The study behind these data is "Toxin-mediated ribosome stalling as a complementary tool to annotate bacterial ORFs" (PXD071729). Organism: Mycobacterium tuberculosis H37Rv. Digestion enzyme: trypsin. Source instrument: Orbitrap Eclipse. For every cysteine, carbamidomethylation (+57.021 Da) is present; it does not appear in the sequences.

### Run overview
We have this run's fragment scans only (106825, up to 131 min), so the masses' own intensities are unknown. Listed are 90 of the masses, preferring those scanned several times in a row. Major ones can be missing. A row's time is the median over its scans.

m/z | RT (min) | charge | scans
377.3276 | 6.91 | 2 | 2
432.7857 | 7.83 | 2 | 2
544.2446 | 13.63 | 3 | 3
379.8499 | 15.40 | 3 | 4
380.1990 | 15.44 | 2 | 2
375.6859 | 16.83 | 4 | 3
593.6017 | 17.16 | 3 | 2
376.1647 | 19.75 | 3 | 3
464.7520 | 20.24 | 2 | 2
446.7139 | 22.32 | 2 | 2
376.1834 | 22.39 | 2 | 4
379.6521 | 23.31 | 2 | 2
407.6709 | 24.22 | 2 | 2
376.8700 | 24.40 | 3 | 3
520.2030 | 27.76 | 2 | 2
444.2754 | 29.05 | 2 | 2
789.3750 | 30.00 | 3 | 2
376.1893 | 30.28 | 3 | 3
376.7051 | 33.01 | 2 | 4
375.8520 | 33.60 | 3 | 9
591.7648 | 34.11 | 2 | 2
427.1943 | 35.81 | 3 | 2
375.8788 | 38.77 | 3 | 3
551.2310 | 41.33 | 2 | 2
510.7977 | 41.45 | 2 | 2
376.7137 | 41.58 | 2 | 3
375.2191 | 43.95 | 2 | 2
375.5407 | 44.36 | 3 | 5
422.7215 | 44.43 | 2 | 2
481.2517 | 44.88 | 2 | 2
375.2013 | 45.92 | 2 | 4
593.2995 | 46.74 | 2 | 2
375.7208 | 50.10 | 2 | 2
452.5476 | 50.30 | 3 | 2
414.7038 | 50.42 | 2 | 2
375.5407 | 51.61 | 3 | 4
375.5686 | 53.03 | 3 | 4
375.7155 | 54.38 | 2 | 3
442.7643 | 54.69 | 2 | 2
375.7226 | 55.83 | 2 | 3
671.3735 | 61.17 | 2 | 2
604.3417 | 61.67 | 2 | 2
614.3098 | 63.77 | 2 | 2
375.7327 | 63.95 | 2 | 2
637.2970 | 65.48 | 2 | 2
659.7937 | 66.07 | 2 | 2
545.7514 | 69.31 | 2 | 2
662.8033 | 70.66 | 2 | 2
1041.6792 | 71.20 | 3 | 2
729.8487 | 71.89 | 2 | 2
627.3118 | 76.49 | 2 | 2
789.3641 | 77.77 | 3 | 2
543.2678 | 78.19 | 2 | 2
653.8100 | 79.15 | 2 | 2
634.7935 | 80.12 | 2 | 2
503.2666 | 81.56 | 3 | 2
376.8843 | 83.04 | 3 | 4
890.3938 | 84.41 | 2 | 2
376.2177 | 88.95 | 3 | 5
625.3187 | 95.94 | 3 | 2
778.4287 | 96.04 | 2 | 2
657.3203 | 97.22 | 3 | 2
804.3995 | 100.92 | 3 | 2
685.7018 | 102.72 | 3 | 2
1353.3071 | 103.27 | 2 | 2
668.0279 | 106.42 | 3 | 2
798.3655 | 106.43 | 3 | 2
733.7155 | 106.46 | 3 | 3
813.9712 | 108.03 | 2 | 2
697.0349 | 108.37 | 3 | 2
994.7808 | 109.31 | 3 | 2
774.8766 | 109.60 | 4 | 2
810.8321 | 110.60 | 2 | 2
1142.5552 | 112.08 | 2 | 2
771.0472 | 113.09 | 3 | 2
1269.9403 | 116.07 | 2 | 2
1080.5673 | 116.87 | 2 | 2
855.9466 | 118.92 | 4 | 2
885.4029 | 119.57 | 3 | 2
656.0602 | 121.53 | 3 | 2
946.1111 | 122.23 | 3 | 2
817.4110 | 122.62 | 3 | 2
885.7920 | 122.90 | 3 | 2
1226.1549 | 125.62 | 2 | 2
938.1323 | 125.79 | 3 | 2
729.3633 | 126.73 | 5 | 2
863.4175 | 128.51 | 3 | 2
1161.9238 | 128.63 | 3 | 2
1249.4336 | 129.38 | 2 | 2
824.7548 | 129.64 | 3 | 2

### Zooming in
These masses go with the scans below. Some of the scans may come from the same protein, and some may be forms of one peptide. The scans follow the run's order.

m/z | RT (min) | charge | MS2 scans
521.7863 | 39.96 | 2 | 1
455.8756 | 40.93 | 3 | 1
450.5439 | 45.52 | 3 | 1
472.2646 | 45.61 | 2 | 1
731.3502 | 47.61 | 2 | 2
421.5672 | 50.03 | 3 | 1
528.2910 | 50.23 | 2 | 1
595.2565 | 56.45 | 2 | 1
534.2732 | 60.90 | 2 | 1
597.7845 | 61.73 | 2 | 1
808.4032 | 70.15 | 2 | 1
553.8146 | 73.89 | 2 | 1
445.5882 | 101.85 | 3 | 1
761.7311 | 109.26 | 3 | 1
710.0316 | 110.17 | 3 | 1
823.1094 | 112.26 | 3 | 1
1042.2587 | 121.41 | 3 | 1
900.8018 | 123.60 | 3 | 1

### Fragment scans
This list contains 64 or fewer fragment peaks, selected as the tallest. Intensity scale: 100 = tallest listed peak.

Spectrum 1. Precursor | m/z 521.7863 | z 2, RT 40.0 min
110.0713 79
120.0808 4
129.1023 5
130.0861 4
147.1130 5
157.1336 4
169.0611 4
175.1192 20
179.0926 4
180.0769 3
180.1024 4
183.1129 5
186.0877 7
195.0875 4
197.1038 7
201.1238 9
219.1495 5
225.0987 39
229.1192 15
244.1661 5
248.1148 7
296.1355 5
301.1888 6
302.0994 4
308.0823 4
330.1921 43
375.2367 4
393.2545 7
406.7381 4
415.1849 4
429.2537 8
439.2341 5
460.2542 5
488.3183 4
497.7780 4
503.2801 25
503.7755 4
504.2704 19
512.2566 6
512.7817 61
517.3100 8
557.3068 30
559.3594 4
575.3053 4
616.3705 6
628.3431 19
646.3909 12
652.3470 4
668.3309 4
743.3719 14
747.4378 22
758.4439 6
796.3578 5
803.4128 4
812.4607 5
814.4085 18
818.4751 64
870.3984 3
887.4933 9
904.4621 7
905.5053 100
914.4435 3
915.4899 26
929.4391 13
Fragment assignments:
110.0713: imm. H
175.1192: y1+
183.1129: int(LS-H2O)
197.1038: a2+
201.1238: int(LS)
225.0987: b2+
296.1355: b3+
375.2367: y3+
488.3183: y4+
512.7817: prec-H2O++
559.3594: y5+
646.3909: y6+
668.3309: b7+
747.4378: y7+
818.4751: y8+
887.4933: y9-H2O+
905.5053: y9+
Proposed peptide: HSATSALLSR
Reliability: 0.99
Protein: UvrABC system protein B (uvrB, P9WFC7)
Likely interfering peptide: LDADAPVADR [z=2] - b2+ 229.1192, b4+ 415.1849, y4+ 460.2542, y5+ 557.3068, y6+ 628.3431, y7+ 743.3719, y8+ 814.4085, y9+ 929.4391

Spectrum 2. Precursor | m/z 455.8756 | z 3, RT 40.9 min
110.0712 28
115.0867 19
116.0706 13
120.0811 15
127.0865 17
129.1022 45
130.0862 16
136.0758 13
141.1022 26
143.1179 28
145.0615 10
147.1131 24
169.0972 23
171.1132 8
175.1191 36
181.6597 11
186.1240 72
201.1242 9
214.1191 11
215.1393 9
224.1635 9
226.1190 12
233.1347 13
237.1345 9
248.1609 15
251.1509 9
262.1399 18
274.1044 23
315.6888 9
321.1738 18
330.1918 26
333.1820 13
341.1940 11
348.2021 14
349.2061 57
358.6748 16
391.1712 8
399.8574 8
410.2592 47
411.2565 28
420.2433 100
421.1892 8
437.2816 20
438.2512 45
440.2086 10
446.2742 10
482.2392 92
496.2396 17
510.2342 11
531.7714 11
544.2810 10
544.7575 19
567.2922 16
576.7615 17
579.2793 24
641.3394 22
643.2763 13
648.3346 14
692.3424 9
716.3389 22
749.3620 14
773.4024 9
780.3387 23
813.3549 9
Fragment assignments:
110.0712: imm. H
129.1022: y1-H2O+
130.0862: y1-NH3+
136.0758: imm. Y
147.1131: y1+
186.1240: a2+
214.1191: b2+
262.1399: y2+
274.1044: int(SGE)
333.1820: y3+
440.2086: y7++
496.2396: y4+
544.7575: y10-CH4SO++
576.7615: y10++
579.2793: y5-CH4SO+
643.2763: y5+
716.3389: y6-CH4SO+
780.3387: y6+
Proposed peptide: NVSGEVHM(ox)YADK
Reliability: 0.99
Protein: UvrABC system protein B (uvrB, P9WFC7)

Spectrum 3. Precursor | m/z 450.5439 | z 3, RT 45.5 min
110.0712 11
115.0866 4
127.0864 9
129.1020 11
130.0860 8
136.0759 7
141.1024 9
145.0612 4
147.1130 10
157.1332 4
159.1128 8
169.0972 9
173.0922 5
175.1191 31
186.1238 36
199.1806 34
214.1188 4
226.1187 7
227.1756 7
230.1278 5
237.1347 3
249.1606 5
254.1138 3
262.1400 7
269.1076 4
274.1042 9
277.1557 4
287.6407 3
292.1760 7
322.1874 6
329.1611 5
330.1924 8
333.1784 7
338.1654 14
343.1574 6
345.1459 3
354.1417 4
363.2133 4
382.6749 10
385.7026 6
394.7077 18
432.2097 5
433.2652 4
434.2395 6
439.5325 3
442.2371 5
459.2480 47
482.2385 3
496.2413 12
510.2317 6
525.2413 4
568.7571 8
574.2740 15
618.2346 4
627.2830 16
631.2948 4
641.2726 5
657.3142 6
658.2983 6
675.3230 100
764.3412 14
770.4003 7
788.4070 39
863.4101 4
Relative to scan 2, this peptide measures about 16.00 Da lighter. The peaks in common include scan 2's b2+, y1+, y2+, y3+ and y4+. Moved by the same mass, divided by the ion's charge: scan 2's y5+ to 627.2830, y6+ to 764.3412, y7++ to 432.2097, y10++ to 568.7571.
Fragment assignments:
110.0712: imm. H
129.1020: y1-H2O+
130.0860: y1-NH3+
136.0759: imm. Y
147.1130: y1+
186.1238: a2+
214.1188: b2+
262.1400: y2+
274.1042: int(SGE)
333.1784: y3+
382.6749: y6++
432.2097: y7++
496.2413: y4+
525.2413: y9++
568.7571: y10++
627.2830: y5+
764.3412: y6+
863.4101: y7+
Proposed peptide: NVSGEVHMYADK
Reliability: 0.99
Protein: UvrABC system protein B (uvrB, P9WFC7)
Likely interfering peptide: ILTDHFR [z=2] - y1+ 175.1191, b2+ 227.1756, y2+ 322.1874, y3+ 459.2480, y4+ 574.2740, y5+ 675.3230, y6+ 788.4070

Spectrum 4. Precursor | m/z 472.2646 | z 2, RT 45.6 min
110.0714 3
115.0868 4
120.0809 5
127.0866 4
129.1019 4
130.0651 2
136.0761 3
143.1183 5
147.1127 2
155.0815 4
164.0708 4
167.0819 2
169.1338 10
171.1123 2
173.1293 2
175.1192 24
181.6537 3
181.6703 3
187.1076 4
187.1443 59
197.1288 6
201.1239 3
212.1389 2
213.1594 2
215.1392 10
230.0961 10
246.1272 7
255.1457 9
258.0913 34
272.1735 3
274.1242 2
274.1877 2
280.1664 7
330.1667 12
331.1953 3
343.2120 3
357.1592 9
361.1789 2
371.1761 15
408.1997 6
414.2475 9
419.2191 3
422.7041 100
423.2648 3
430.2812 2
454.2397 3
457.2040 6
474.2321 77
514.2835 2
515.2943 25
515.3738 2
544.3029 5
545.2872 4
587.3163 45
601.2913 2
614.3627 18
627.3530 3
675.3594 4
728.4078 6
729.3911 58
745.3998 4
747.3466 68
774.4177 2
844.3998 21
Fragment assignments:
175.1192: y1+
187.1443: a2+
197.1288: b2-H2O+
215.1392: b2+
255.1457: y2-NH3+
272.1735: y2+
330.1667: b3+
343.2120: y3+
414.2475: y4+
515.2943: y5+
614.3627: y6+
729.3911: y7+
Proposed peptide: TLDVTAAPR
Reliability: 0.99
Protein: Probable 2-succinylbenzoate--CoA ligase (menE, P9WQ39)

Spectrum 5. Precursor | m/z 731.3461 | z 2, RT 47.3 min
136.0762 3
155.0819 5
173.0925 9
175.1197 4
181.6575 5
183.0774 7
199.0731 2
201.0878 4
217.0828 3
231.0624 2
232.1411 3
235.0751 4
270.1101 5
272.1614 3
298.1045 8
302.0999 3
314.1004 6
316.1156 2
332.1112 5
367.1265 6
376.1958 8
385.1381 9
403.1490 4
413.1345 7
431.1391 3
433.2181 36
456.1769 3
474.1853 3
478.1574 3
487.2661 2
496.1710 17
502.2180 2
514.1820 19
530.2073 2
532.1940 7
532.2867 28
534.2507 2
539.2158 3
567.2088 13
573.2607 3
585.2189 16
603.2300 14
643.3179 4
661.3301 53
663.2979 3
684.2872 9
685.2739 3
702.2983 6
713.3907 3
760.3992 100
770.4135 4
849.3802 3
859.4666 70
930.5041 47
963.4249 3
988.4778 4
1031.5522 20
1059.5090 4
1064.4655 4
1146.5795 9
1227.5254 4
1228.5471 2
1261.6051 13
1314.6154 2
Fragment assignments:
173.0925: a2+
175.1197: y1+
183.0774: b2-H2O+
199.0731: int(DT-H2O)
201.0878: b2+
217.0828: int(DT)
231.0624: int(DD)
232.1411: y2+
272.1614: int(TAV)
298.1045: b3-H2O+
302.0999: int(ADD)
314.1004: int(DDT-H2O)
316.1156: b3+
332.1112: int(DDT)
376.1958: y4+
403.1490: a4+
413.1345: b4-H2O+
431.1391: b4+
433.2181: y5+
514.1820: b5-H2O+
532.1940: b5+
532.2867: y6+
585.2189: b6-H2O+
603.2300: b6+
643.3179: y7-H2O+
661.3301: y7+
684.2872: b7-H2O+
702.2983: b7+
760.3992: y8+
859.4666: y9+
930.5041: y10+
1031.5522: y11+
1146.5795: y12+
1261.6051: y13+
Proposed peptide: EADDTAVVEVGGSGR
Reliability: 0.99
Protein: UvrABC system protein B (uvrB, P9WFC7)

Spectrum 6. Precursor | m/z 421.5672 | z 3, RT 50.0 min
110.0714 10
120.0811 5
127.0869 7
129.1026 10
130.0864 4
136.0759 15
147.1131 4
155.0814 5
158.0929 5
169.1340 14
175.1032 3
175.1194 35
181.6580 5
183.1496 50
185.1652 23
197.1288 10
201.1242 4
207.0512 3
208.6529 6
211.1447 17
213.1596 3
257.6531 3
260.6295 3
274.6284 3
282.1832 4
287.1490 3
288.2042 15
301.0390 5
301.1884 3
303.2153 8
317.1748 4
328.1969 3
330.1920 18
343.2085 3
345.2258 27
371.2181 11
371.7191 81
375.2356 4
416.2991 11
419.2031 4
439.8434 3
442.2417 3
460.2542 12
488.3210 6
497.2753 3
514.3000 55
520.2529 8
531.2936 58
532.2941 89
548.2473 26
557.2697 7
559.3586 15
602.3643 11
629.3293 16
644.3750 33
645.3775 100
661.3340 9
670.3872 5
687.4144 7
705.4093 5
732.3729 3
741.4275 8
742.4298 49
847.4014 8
Fragment assignments:
120.0811: imm. F
158.0929: y1-NH3+
175.1194: y1+
208.6529: y3++
257.6531: y4-NH3++
274.6284: b4++
287.1490: b2-NH3+
303.2153: y2+
416.2991: y3+
419.2031: b3+
514.3000: y4-NH3+
520.2529: a4+
548.2473: b4+
602.3643: y5+
661.3340: b5+
732.3729: b6+
847.4014: b7+
Proposed peptide: FRDEIADLKR
Reliability: 0.99
Protein: UvrABC system protein B (uvrB, P9WFC7)
Likely interfering peptide: VPLADAVR [z=2] - b2+ 197.1288, y3+ 345.2258, y4+ 460.2542, y5+ 531.2936, y6+ 644.3750, y7+ 741.4275

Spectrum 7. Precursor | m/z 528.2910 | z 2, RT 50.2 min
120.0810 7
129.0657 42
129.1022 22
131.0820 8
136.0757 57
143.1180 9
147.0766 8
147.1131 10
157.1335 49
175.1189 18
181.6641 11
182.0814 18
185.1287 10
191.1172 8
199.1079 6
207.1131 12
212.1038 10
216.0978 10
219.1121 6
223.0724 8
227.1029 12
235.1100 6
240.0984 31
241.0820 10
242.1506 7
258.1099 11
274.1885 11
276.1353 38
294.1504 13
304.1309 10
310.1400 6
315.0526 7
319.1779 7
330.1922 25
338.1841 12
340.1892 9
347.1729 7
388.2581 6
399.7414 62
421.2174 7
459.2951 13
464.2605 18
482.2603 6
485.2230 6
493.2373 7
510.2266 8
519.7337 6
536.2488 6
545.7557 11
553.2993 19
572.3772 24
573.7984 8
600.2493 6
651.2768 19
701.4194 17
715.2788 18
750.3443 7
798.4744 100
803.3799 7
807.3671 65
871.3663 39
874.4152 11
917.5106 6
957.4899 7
Fragment assignments:
129.1022: y1-H2O+
147.1131: y1+
240.0984: b2-H2O+
241.0820: b2-NH3+
258.1099: b2+
340.1892: int(PEL)
388.2581: y4+
399.7414: y8++
459.2951: y5+
482.2603: int(PELAA)
553.2993: int(PELAAA)
572.3772: y6+
701.4194: y7+
798.4744: y8+
Proposed peptide: EQPELAAAVK
Reliability: 0.99
Protein: Serine protease Rv3671c (Rv3671c, P9WHR9)
Likely interfering peptide: AIGVDDYM(ox)R [z=2] - y1+ 175.1189, b2+ 185.1287, b3+ 242.1506, y3+ 485.2230, y4+ 600.2493, y5+ 715.2788, y7+ 871.3663

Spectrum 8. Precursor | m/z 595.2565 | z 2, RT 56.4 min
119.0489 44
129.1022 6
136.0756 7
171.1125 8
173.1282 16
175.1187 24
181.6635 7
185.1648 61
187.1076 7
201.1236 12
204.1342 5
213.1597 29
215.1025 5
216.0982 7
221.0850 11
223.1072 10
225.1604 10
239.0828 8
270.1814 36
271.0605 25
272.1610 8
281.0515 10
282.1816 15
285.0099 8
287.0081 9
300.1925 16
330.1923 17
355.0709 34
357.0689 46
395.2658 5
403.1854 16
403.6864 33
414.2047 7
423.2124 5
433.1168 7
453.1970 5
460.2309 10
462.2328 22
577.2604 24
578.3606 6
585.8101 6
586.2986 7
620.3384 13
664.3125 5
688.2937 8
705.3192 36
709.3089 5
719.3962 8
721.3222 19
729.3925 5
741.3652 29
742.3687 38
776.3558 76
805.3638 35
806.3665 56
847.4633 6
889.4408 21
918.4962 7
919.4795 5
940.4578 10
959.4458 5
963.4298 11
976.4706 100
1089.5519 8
Fragment assignments: no ion series assigned
Proposed peptide: no confident match

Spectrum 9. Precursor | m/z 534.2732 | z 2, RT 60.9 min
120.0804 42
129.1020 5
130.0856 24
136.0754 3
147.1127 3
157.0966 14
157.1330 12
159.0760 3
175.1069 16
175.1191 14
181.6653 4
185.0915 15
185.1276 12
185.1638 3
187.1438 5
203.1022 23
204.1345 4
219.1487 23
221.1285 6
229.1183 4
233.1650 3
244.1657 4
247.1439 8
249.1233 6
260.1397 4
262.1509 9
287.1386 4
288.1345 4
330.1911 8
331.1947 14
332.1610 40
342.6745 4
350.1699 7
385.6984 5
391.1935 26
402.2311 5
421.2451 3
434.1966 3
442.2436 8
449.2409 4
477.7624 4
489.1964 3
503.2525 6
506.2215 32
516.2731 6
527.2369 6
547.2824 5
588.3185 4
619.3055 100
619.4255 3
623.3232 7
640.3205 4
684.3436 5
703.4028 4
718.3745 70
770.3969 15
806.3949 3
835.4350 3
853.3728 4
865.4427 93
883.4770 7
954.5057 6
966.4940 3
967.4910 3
Fragment assignments:
120.0804: imm. F
175.1069: a2+
175.1191: y1+
185.0915: b2-H2O+
203.1022: b2+
219.1487: int(FV-CO)
221.1285: int(TF-CO)
229.1183: int(ID)
247.1439: int(FV)
249.1233: int(TF)
332.1610: b3-H2O+
350.1699: b3+
391.1935: y3+
421.2451: a4+
449.2409: b4+
489.1964: y4-NH3+
506.2215: y4+
619.3055: y5+
718.3745: y6+
865.4427: y7+
966.4940: y8+
967.4910: y8+ 13C
Proposed peptide: TTFVIDTDR
Reliability: 0.99
Protein: Putative peroxiredoxin Rv1608c (bcpB, P9WID9)

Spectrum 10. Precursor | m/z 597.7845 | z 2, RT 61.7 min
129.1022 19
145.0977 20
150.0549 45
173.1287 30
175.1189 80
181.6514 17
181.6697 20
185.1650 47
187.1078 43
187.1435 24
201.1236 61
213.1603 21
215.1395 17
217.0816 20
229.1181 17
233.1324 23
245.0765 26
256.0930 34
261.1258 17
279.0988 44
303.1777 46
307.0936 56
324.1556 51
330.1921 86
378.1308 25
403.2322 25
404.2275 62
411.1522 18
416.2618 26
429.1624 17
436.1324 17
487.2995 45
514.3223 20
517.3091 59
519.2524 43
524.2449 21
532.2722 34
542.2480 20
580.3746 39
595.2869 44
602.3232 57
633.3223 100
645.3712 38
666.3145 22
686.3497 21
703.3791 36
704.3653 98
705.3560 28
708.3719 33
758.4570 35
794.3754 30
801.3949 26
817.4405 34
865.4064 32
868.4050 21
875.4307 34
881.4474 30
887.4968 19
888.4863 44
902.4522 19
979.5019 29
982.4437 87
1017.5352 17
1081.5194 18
Fragment assignments:
175.1189: y1+
201.1236: a2+
229.1181: b2+
666.3145: y6+
794.3754: y7+
865.4064: y8+
902.4522: y9-CH4SO+
Proposed peptide: DLTAQM(ox)MAAAR
Reliability: 0.45
Alternatives: DLTAQMM(ox)AAAR 0.45
Protein: UvrABC system protein B (uvrB, P9WFC7)
Likely interfering peptide: DETTIVEGAGDTDAIAGR [z=3] - b2+ 245.0765, y3+ 303.1777, y4+ 416.2618, y5+ 487.2995, y7+ 703.3791, y9+ 875.4307

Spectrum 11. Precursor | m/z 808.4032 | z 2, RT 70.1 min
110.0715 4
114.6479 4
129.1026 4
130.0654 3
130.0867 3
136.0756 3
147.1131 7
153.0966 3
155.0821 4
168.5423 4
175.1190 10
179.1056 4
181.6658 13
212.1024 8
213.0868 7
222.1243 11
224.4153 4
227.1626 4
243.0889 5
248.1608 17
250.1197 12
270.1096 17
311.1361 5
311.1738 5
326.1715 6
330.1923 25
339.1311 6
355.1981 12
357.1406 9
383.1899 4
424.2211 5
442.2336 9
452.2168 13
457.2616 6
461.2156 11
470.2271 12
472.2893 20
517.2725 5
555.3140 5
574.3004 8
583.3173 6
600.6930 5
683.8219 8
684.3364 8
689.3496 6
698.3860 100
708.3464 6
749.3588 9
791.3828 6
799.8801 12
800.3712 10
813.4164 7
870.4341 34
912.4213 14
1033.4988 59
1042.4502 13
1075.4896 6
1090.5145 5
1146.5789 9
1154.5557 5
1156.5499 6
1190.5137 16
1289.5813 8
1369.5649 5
Fragment assignments:
136.0756: imm. Y
155.0821: int(GP)
175.1190: y1+
213.0868: int(PD)
270.1096: int(GPD)
326.1715: int(PDI)
355.1981: b4+
357.1406: int(SGPD)
442.2336: a5+
452.2168: b5-H2O+
470.2271: b5+
472.2893: y4+
555.3140: a6+
583.3173: b6+
698.3860: y6+
708.3464: y13++
813.4164: y7+
870.4341: y8+
1033.4988: y9+
1146.5789: y10+
Proposed peptide: LSGPDIYGDPEPVTR
Reliability: 0.99
Protein: Serine protease Rv3671c (Rv3671c, P9WHR9)

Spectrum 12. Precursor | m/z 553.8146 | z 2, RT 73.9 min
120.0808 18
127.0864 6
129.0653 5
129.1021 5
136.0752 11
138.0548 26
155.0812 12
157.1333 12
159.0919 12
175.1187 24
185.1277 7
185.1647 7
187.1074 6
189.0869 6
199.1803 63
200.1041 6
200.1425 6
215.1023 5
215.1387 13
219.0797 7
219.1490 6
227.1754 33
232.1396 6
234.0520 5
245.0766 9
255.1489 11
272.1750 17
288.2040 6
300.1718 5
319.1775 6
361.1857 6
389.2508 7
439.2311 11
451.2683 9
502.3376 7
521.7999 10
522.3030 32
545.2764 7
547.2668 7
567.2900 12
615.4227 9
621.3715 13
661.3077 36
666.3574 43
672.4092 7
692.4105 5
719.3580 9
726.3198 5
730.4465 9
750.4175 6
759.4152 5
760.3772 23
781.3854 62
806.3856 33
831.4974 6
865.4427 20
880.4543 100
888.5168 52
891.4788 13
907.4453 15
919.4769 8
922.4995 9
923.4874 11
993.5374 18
Fragment assignments:
136.0752: imm. Y
175.1187: y1+
199.1803: a2+
227.1754: b2+
439.2311: y3+
567.2900: y4+
666.3574: y5+
781.3854: y6+
880.4543: y7+
993.5374: y8+
Proposed peptide: LLVDVQYTR
Reliability: 0.99
Protein: UvrABC system protein B (uvrB, P9WFC7)
Likely interfering peptide: AGAFVNWEGR [z=2] - b2+ 129.0653, b3+ 200.1041, y2+ 232.1396, y3+ 361.1857, y4+ 547.2668, y5+ 661.3077, y6+ 760.3772, y7+ 907.4453

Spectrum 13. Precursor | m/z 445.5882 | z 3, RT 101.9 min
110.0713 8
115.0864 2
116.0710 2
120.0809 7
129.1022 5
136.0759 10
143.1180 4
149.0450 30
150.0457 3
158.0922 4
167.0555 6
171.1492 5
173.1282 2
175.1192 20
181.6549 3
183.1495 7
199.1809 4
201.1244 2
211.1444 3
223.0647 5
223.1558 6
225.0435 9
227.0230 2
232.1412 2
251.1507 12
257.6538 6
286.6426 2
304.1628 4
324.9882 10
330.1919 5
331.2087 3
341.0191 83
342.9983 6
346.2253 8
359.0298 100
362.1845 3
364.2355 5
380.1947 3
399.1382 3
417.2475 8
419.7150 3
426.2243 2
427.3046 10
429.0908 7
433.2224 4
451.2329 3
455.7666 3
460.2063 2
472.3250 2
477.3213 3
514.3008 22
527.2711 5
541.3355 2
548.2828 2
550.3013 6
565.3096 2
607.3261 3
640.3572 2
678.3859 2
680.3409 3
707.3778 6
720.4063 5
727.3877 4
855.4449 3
Fragment assignments:
136.0759: imm. Y
158.0922: y1-NH3+
175.1192: y1+
541.3355: b5+
548.2828: y4-NH3+
565.3096: y4+
680.3409: y5+
Proposed peptide: KIADILDQVYR via the M+1 peak
Reliability: 0.65
Protein: UvrABC system protein B (uvrB, P9WFC7), if the peptide is right

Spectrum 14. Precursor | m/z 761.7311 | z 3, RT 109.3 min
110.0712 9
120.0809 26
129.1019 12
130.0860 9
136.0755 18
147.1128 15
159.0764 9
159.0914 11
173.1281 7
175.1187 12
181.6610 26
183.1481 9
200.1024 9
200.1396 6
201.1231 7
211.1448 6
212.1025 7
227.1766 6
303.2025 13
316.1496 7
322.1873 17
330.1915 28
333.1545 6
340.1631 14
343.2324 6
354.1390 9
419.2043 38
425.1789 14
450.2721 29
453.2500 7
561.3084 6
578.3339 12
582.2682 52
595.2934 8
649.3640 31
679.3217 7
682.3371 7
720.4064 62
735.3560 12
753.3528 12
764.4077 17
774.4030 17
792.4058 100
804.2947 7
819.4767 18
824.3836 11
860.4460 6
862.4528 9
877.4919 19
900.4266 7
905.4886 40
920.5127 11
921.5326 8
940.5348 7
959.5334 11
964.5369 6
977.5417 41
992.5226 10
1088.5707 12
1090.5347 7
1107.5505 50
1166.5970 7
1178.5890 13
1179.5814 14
Fragment assignments:
120.0809: imm. F
129.1019: y1-H2O+
130.0860: y1-NH3+
136.0755: imm. Y
147.1128: y1+
159.0764: int(GT)
173.1281: int(LS-CO)
183.1481: int(PL-CO)
200.1024: int(AQ)
201.1231: int(LS)
211.1448: int(PL)
227.1766: int(LL)
303.2025: y3+
316.1496: int(LSD)
333.1545: int(QFG)
340.1631: b5++
419.2043: b3+
450.2721: y4+
453.2500: b7++
561.3084: y5-NH3+
578.3339: y5+
582.2682: b4+
649.3640: y6+
679.3217: b5+
682.3371: b12++
720.4064: y7+
764.4077: a6+
774.4030: b6-H2O+
792.4058: b6+
819.4767: y8+
877.4919: a7+
905.4886: b7+
920.5127: y9+
959.5334: y10-H2O+
977.5417: y10+
992.5226: b8+
1088.5707: y11-NH3+
1090.5347: b9-NH3+
1107.5505: b9+
1178.5890: b10+
Proposed peptide: RFDYPLLSDAQGTVAAQFGVK
Reliability: 0.99
Protein: Putative peroxiredoxin Rv1608c (bcpB, P9WID9)

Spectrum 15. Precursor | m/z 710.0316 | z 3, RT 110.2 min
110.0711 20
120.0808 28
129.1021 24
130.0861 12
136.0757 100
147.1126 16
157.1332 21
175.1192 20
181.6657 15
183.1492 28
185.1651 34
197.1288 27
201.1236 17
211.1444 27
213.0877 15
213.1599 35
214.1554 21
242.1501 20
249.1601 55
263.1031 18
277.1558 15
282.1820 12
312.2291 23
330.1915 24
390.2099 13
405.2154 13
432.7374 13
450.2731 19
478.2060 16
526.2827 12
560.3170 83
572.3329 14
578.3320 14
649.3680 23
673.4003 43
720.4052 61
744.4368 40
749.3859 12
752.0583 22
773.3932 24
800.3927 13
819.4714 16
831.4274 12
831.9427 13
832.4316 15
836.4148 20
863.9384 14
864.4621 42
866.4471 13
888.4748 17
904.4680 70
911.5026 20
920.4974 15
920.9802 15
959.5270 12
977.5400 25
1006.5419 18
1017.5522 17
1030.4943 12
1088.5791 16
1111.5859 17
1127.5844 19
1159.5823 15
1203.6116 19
Fragment assignments:
120.0808: imm. F
129.1021: y1-H2O+
130.0861: y1-NH3+
136.0757: imm. Y
147.1126: y1+
242.1501: int(VAA)
263.1031: b2+
450.2731: y4+
578.3320: y5+
649.3680: y6+
720.4052: y7+
749.3859: b6+
819.4714: y8+
836.4148: b7+
959.5270: y10-H2O+
977.5400: y10+
1088.5791: y11-NH3+
Proposed peptide: FDYPLLSDAQGTVAAQFGVK via the M+1 peak
Reliability: 0.99
Protein: Putative peroxiredoxin Rv1608c (bcpB, P9WID9)

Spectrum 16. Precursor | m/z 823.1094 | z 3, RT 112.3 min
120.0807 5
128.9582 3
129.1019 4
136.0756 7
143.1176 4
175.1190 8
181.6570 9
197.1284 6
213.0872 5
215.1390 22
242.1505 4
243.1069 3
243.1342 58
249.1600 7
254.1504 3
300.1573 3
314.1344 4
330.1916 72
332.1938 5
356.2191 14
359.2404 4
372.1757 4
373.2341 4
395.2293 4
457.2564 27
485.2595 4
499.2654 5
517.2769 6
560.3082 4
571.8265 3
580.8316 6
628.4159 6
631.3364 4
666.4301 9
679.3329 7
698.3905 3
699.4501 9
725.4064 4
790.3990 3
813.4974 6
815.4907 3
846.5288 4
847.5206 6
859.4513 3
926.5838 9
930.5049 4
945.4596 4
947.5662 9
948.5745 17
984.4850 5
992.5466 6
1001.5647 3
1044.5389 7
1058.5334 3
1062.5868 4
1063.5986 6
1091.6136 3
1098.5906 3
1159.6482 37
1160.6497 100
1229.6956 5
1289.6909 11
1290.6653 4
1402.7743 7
Fragment assignments:
129.1019: y1-H2O+
136.0756: imm. Y
249.1600: a2+
332.1938: y3+
560.3082: y5+
631.3364: y6+
679.3329: y13-H2O++
725.4064: b6+
859.4513: y8+
930.5049: y9+
992.5466: b9+
1044.5389: y10+
1091.6136: b10+
Proposed peptide: YIPLHTPAVVMSINADLADINAK via the M+1 peak
Reliability: 0.80
Protein: Possible protease (Rv3668c, I6YGW2), if the peptide is right

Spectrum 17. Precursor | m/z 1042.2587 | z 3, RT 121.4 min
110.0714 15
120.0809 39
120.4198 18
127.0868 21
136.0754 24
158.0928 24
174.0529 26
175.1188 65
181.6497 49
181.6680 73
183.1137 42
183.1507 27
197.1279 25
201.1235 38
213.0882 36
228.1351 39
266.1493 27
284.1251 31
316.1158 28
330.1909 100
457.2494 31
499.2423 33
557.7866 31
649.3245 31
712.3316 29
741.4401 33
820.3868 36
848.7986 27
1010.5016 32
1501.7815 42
Fragment assignments: no ion series assigned
Proposed peptide: unidentified

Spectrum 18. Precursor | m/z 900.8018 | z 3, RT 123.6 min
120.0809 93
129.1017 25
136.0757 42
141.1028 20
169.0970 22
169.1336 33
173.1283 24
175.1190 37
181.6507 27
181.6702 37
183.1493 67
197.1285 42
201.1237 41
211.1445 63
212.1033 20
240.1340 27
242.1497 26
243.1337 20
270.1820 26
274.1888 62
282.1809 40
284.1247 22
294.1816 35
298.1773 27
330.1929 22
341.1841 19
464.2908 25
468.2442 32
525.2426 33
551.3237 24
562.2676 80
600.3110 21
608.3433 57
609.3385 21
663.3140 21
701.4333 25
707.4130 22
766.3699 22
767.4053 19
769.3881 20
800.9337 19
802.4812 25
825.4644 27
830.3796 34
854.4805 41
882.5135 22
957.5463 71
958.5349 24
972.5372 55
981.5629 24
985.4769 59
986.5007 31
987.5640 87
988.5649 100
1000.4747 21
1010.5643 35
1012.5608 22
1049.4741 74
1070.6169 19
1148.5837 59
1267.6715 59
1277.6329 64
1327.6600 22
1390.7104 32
Fragment assignments:
120.0809: imm. F
129.1017: y1-H2O+
136.0757: imm. Y
173.1283: a2+
201.1237: b2+
240.1340: int(PAA)
282.1809: b3-H2O+
525.2426: y10++
562.2676: y5+
663.3140: y6+
981.5629: b10+
985.4769: y10-CH4SO+
1049.4741: y10+
Proposed peptide: LSVLLSDGPVVLFFYPAAM(ox)TPGCTK via the M+1 peak
Reliability: 0.90
Protein: Putative peroxiredoxin Rv1608c (bcpB, P9WID9)

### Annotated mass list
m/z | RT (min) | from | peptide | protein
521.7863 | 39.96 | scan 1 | HSATSALLSR | uvrB
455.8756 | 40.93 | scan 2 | NVSGEVHM(ox)YADK | uvrB
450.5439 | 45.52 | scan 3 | NVSGEVHMYADK | uvrB
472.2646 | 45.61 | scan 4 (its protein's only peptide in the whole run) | TLDVTAAPR | menE (rests on one peptide)
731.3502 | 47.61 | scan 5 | EADDTAVVEVGGSGR | uvrB
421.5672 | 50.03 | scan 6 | FRDEIADLKR | uvrB
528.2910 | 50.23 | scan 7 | EQPELAAAVK | Rv3671c
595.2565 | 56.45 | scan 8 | unknown | -
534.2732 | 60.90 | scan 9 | TTFVIDTDR | bcpB
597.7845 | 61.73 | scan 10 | DLTAQM(ox)MAAAR (site uncertain) | uvrB
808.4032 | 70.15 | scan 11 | LSGPDIYGDPEPVTR | Rv3671c
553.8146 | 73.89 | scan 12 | LLVDVQYTR | uvrB
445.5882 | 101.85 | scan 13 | KIADILDQVYR via the M+1 peak (uncertain) | uvrB, if the peptide is right
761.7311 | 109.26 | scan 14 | RFDYPLLSDAQGTVAAQFGVK | bcpB
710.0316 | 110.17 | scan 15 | FDYPLLSDAQGTVAAQFGVK via the M+1 peak | bcpB
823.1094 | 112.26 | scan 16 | YIPLHTPAVVMSINADLADINAK via the M+1 peak (uncertain) | Possible protease (I6YGW2), if the peptide is right
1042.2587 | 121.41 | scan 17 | unknown | -
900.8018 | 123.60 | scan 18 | LSVLLSDGPVVLFFYPAAM(ox)TPGCTK via the M+1 peak | bcpB

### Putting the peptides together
- Scans 1, 2, 3, 5, 6, 10 and 12: 6 peptides of UvrABC system protein B (uvrB, P9WFC7). These scans cover residues 147-156, 198-206, 567-578, 625-639, 679-689 and 699-708 of its 719 residues. Scan 13 may belong here too.
- Scans 7 and 11: 2 peptides of Serine protease Rv3671c (Rv3671c, P9WHR9). These scans cover residues 128-137 and 315-329 of its 397 residues.
- Scans 9, 14, 15 and 18: 4 peptides of Putative peroxiredoxin Rv1608c (bcpB, P9WID9). These scans cover residues 22-46, 84-104 and 117-125 of its 154 residues.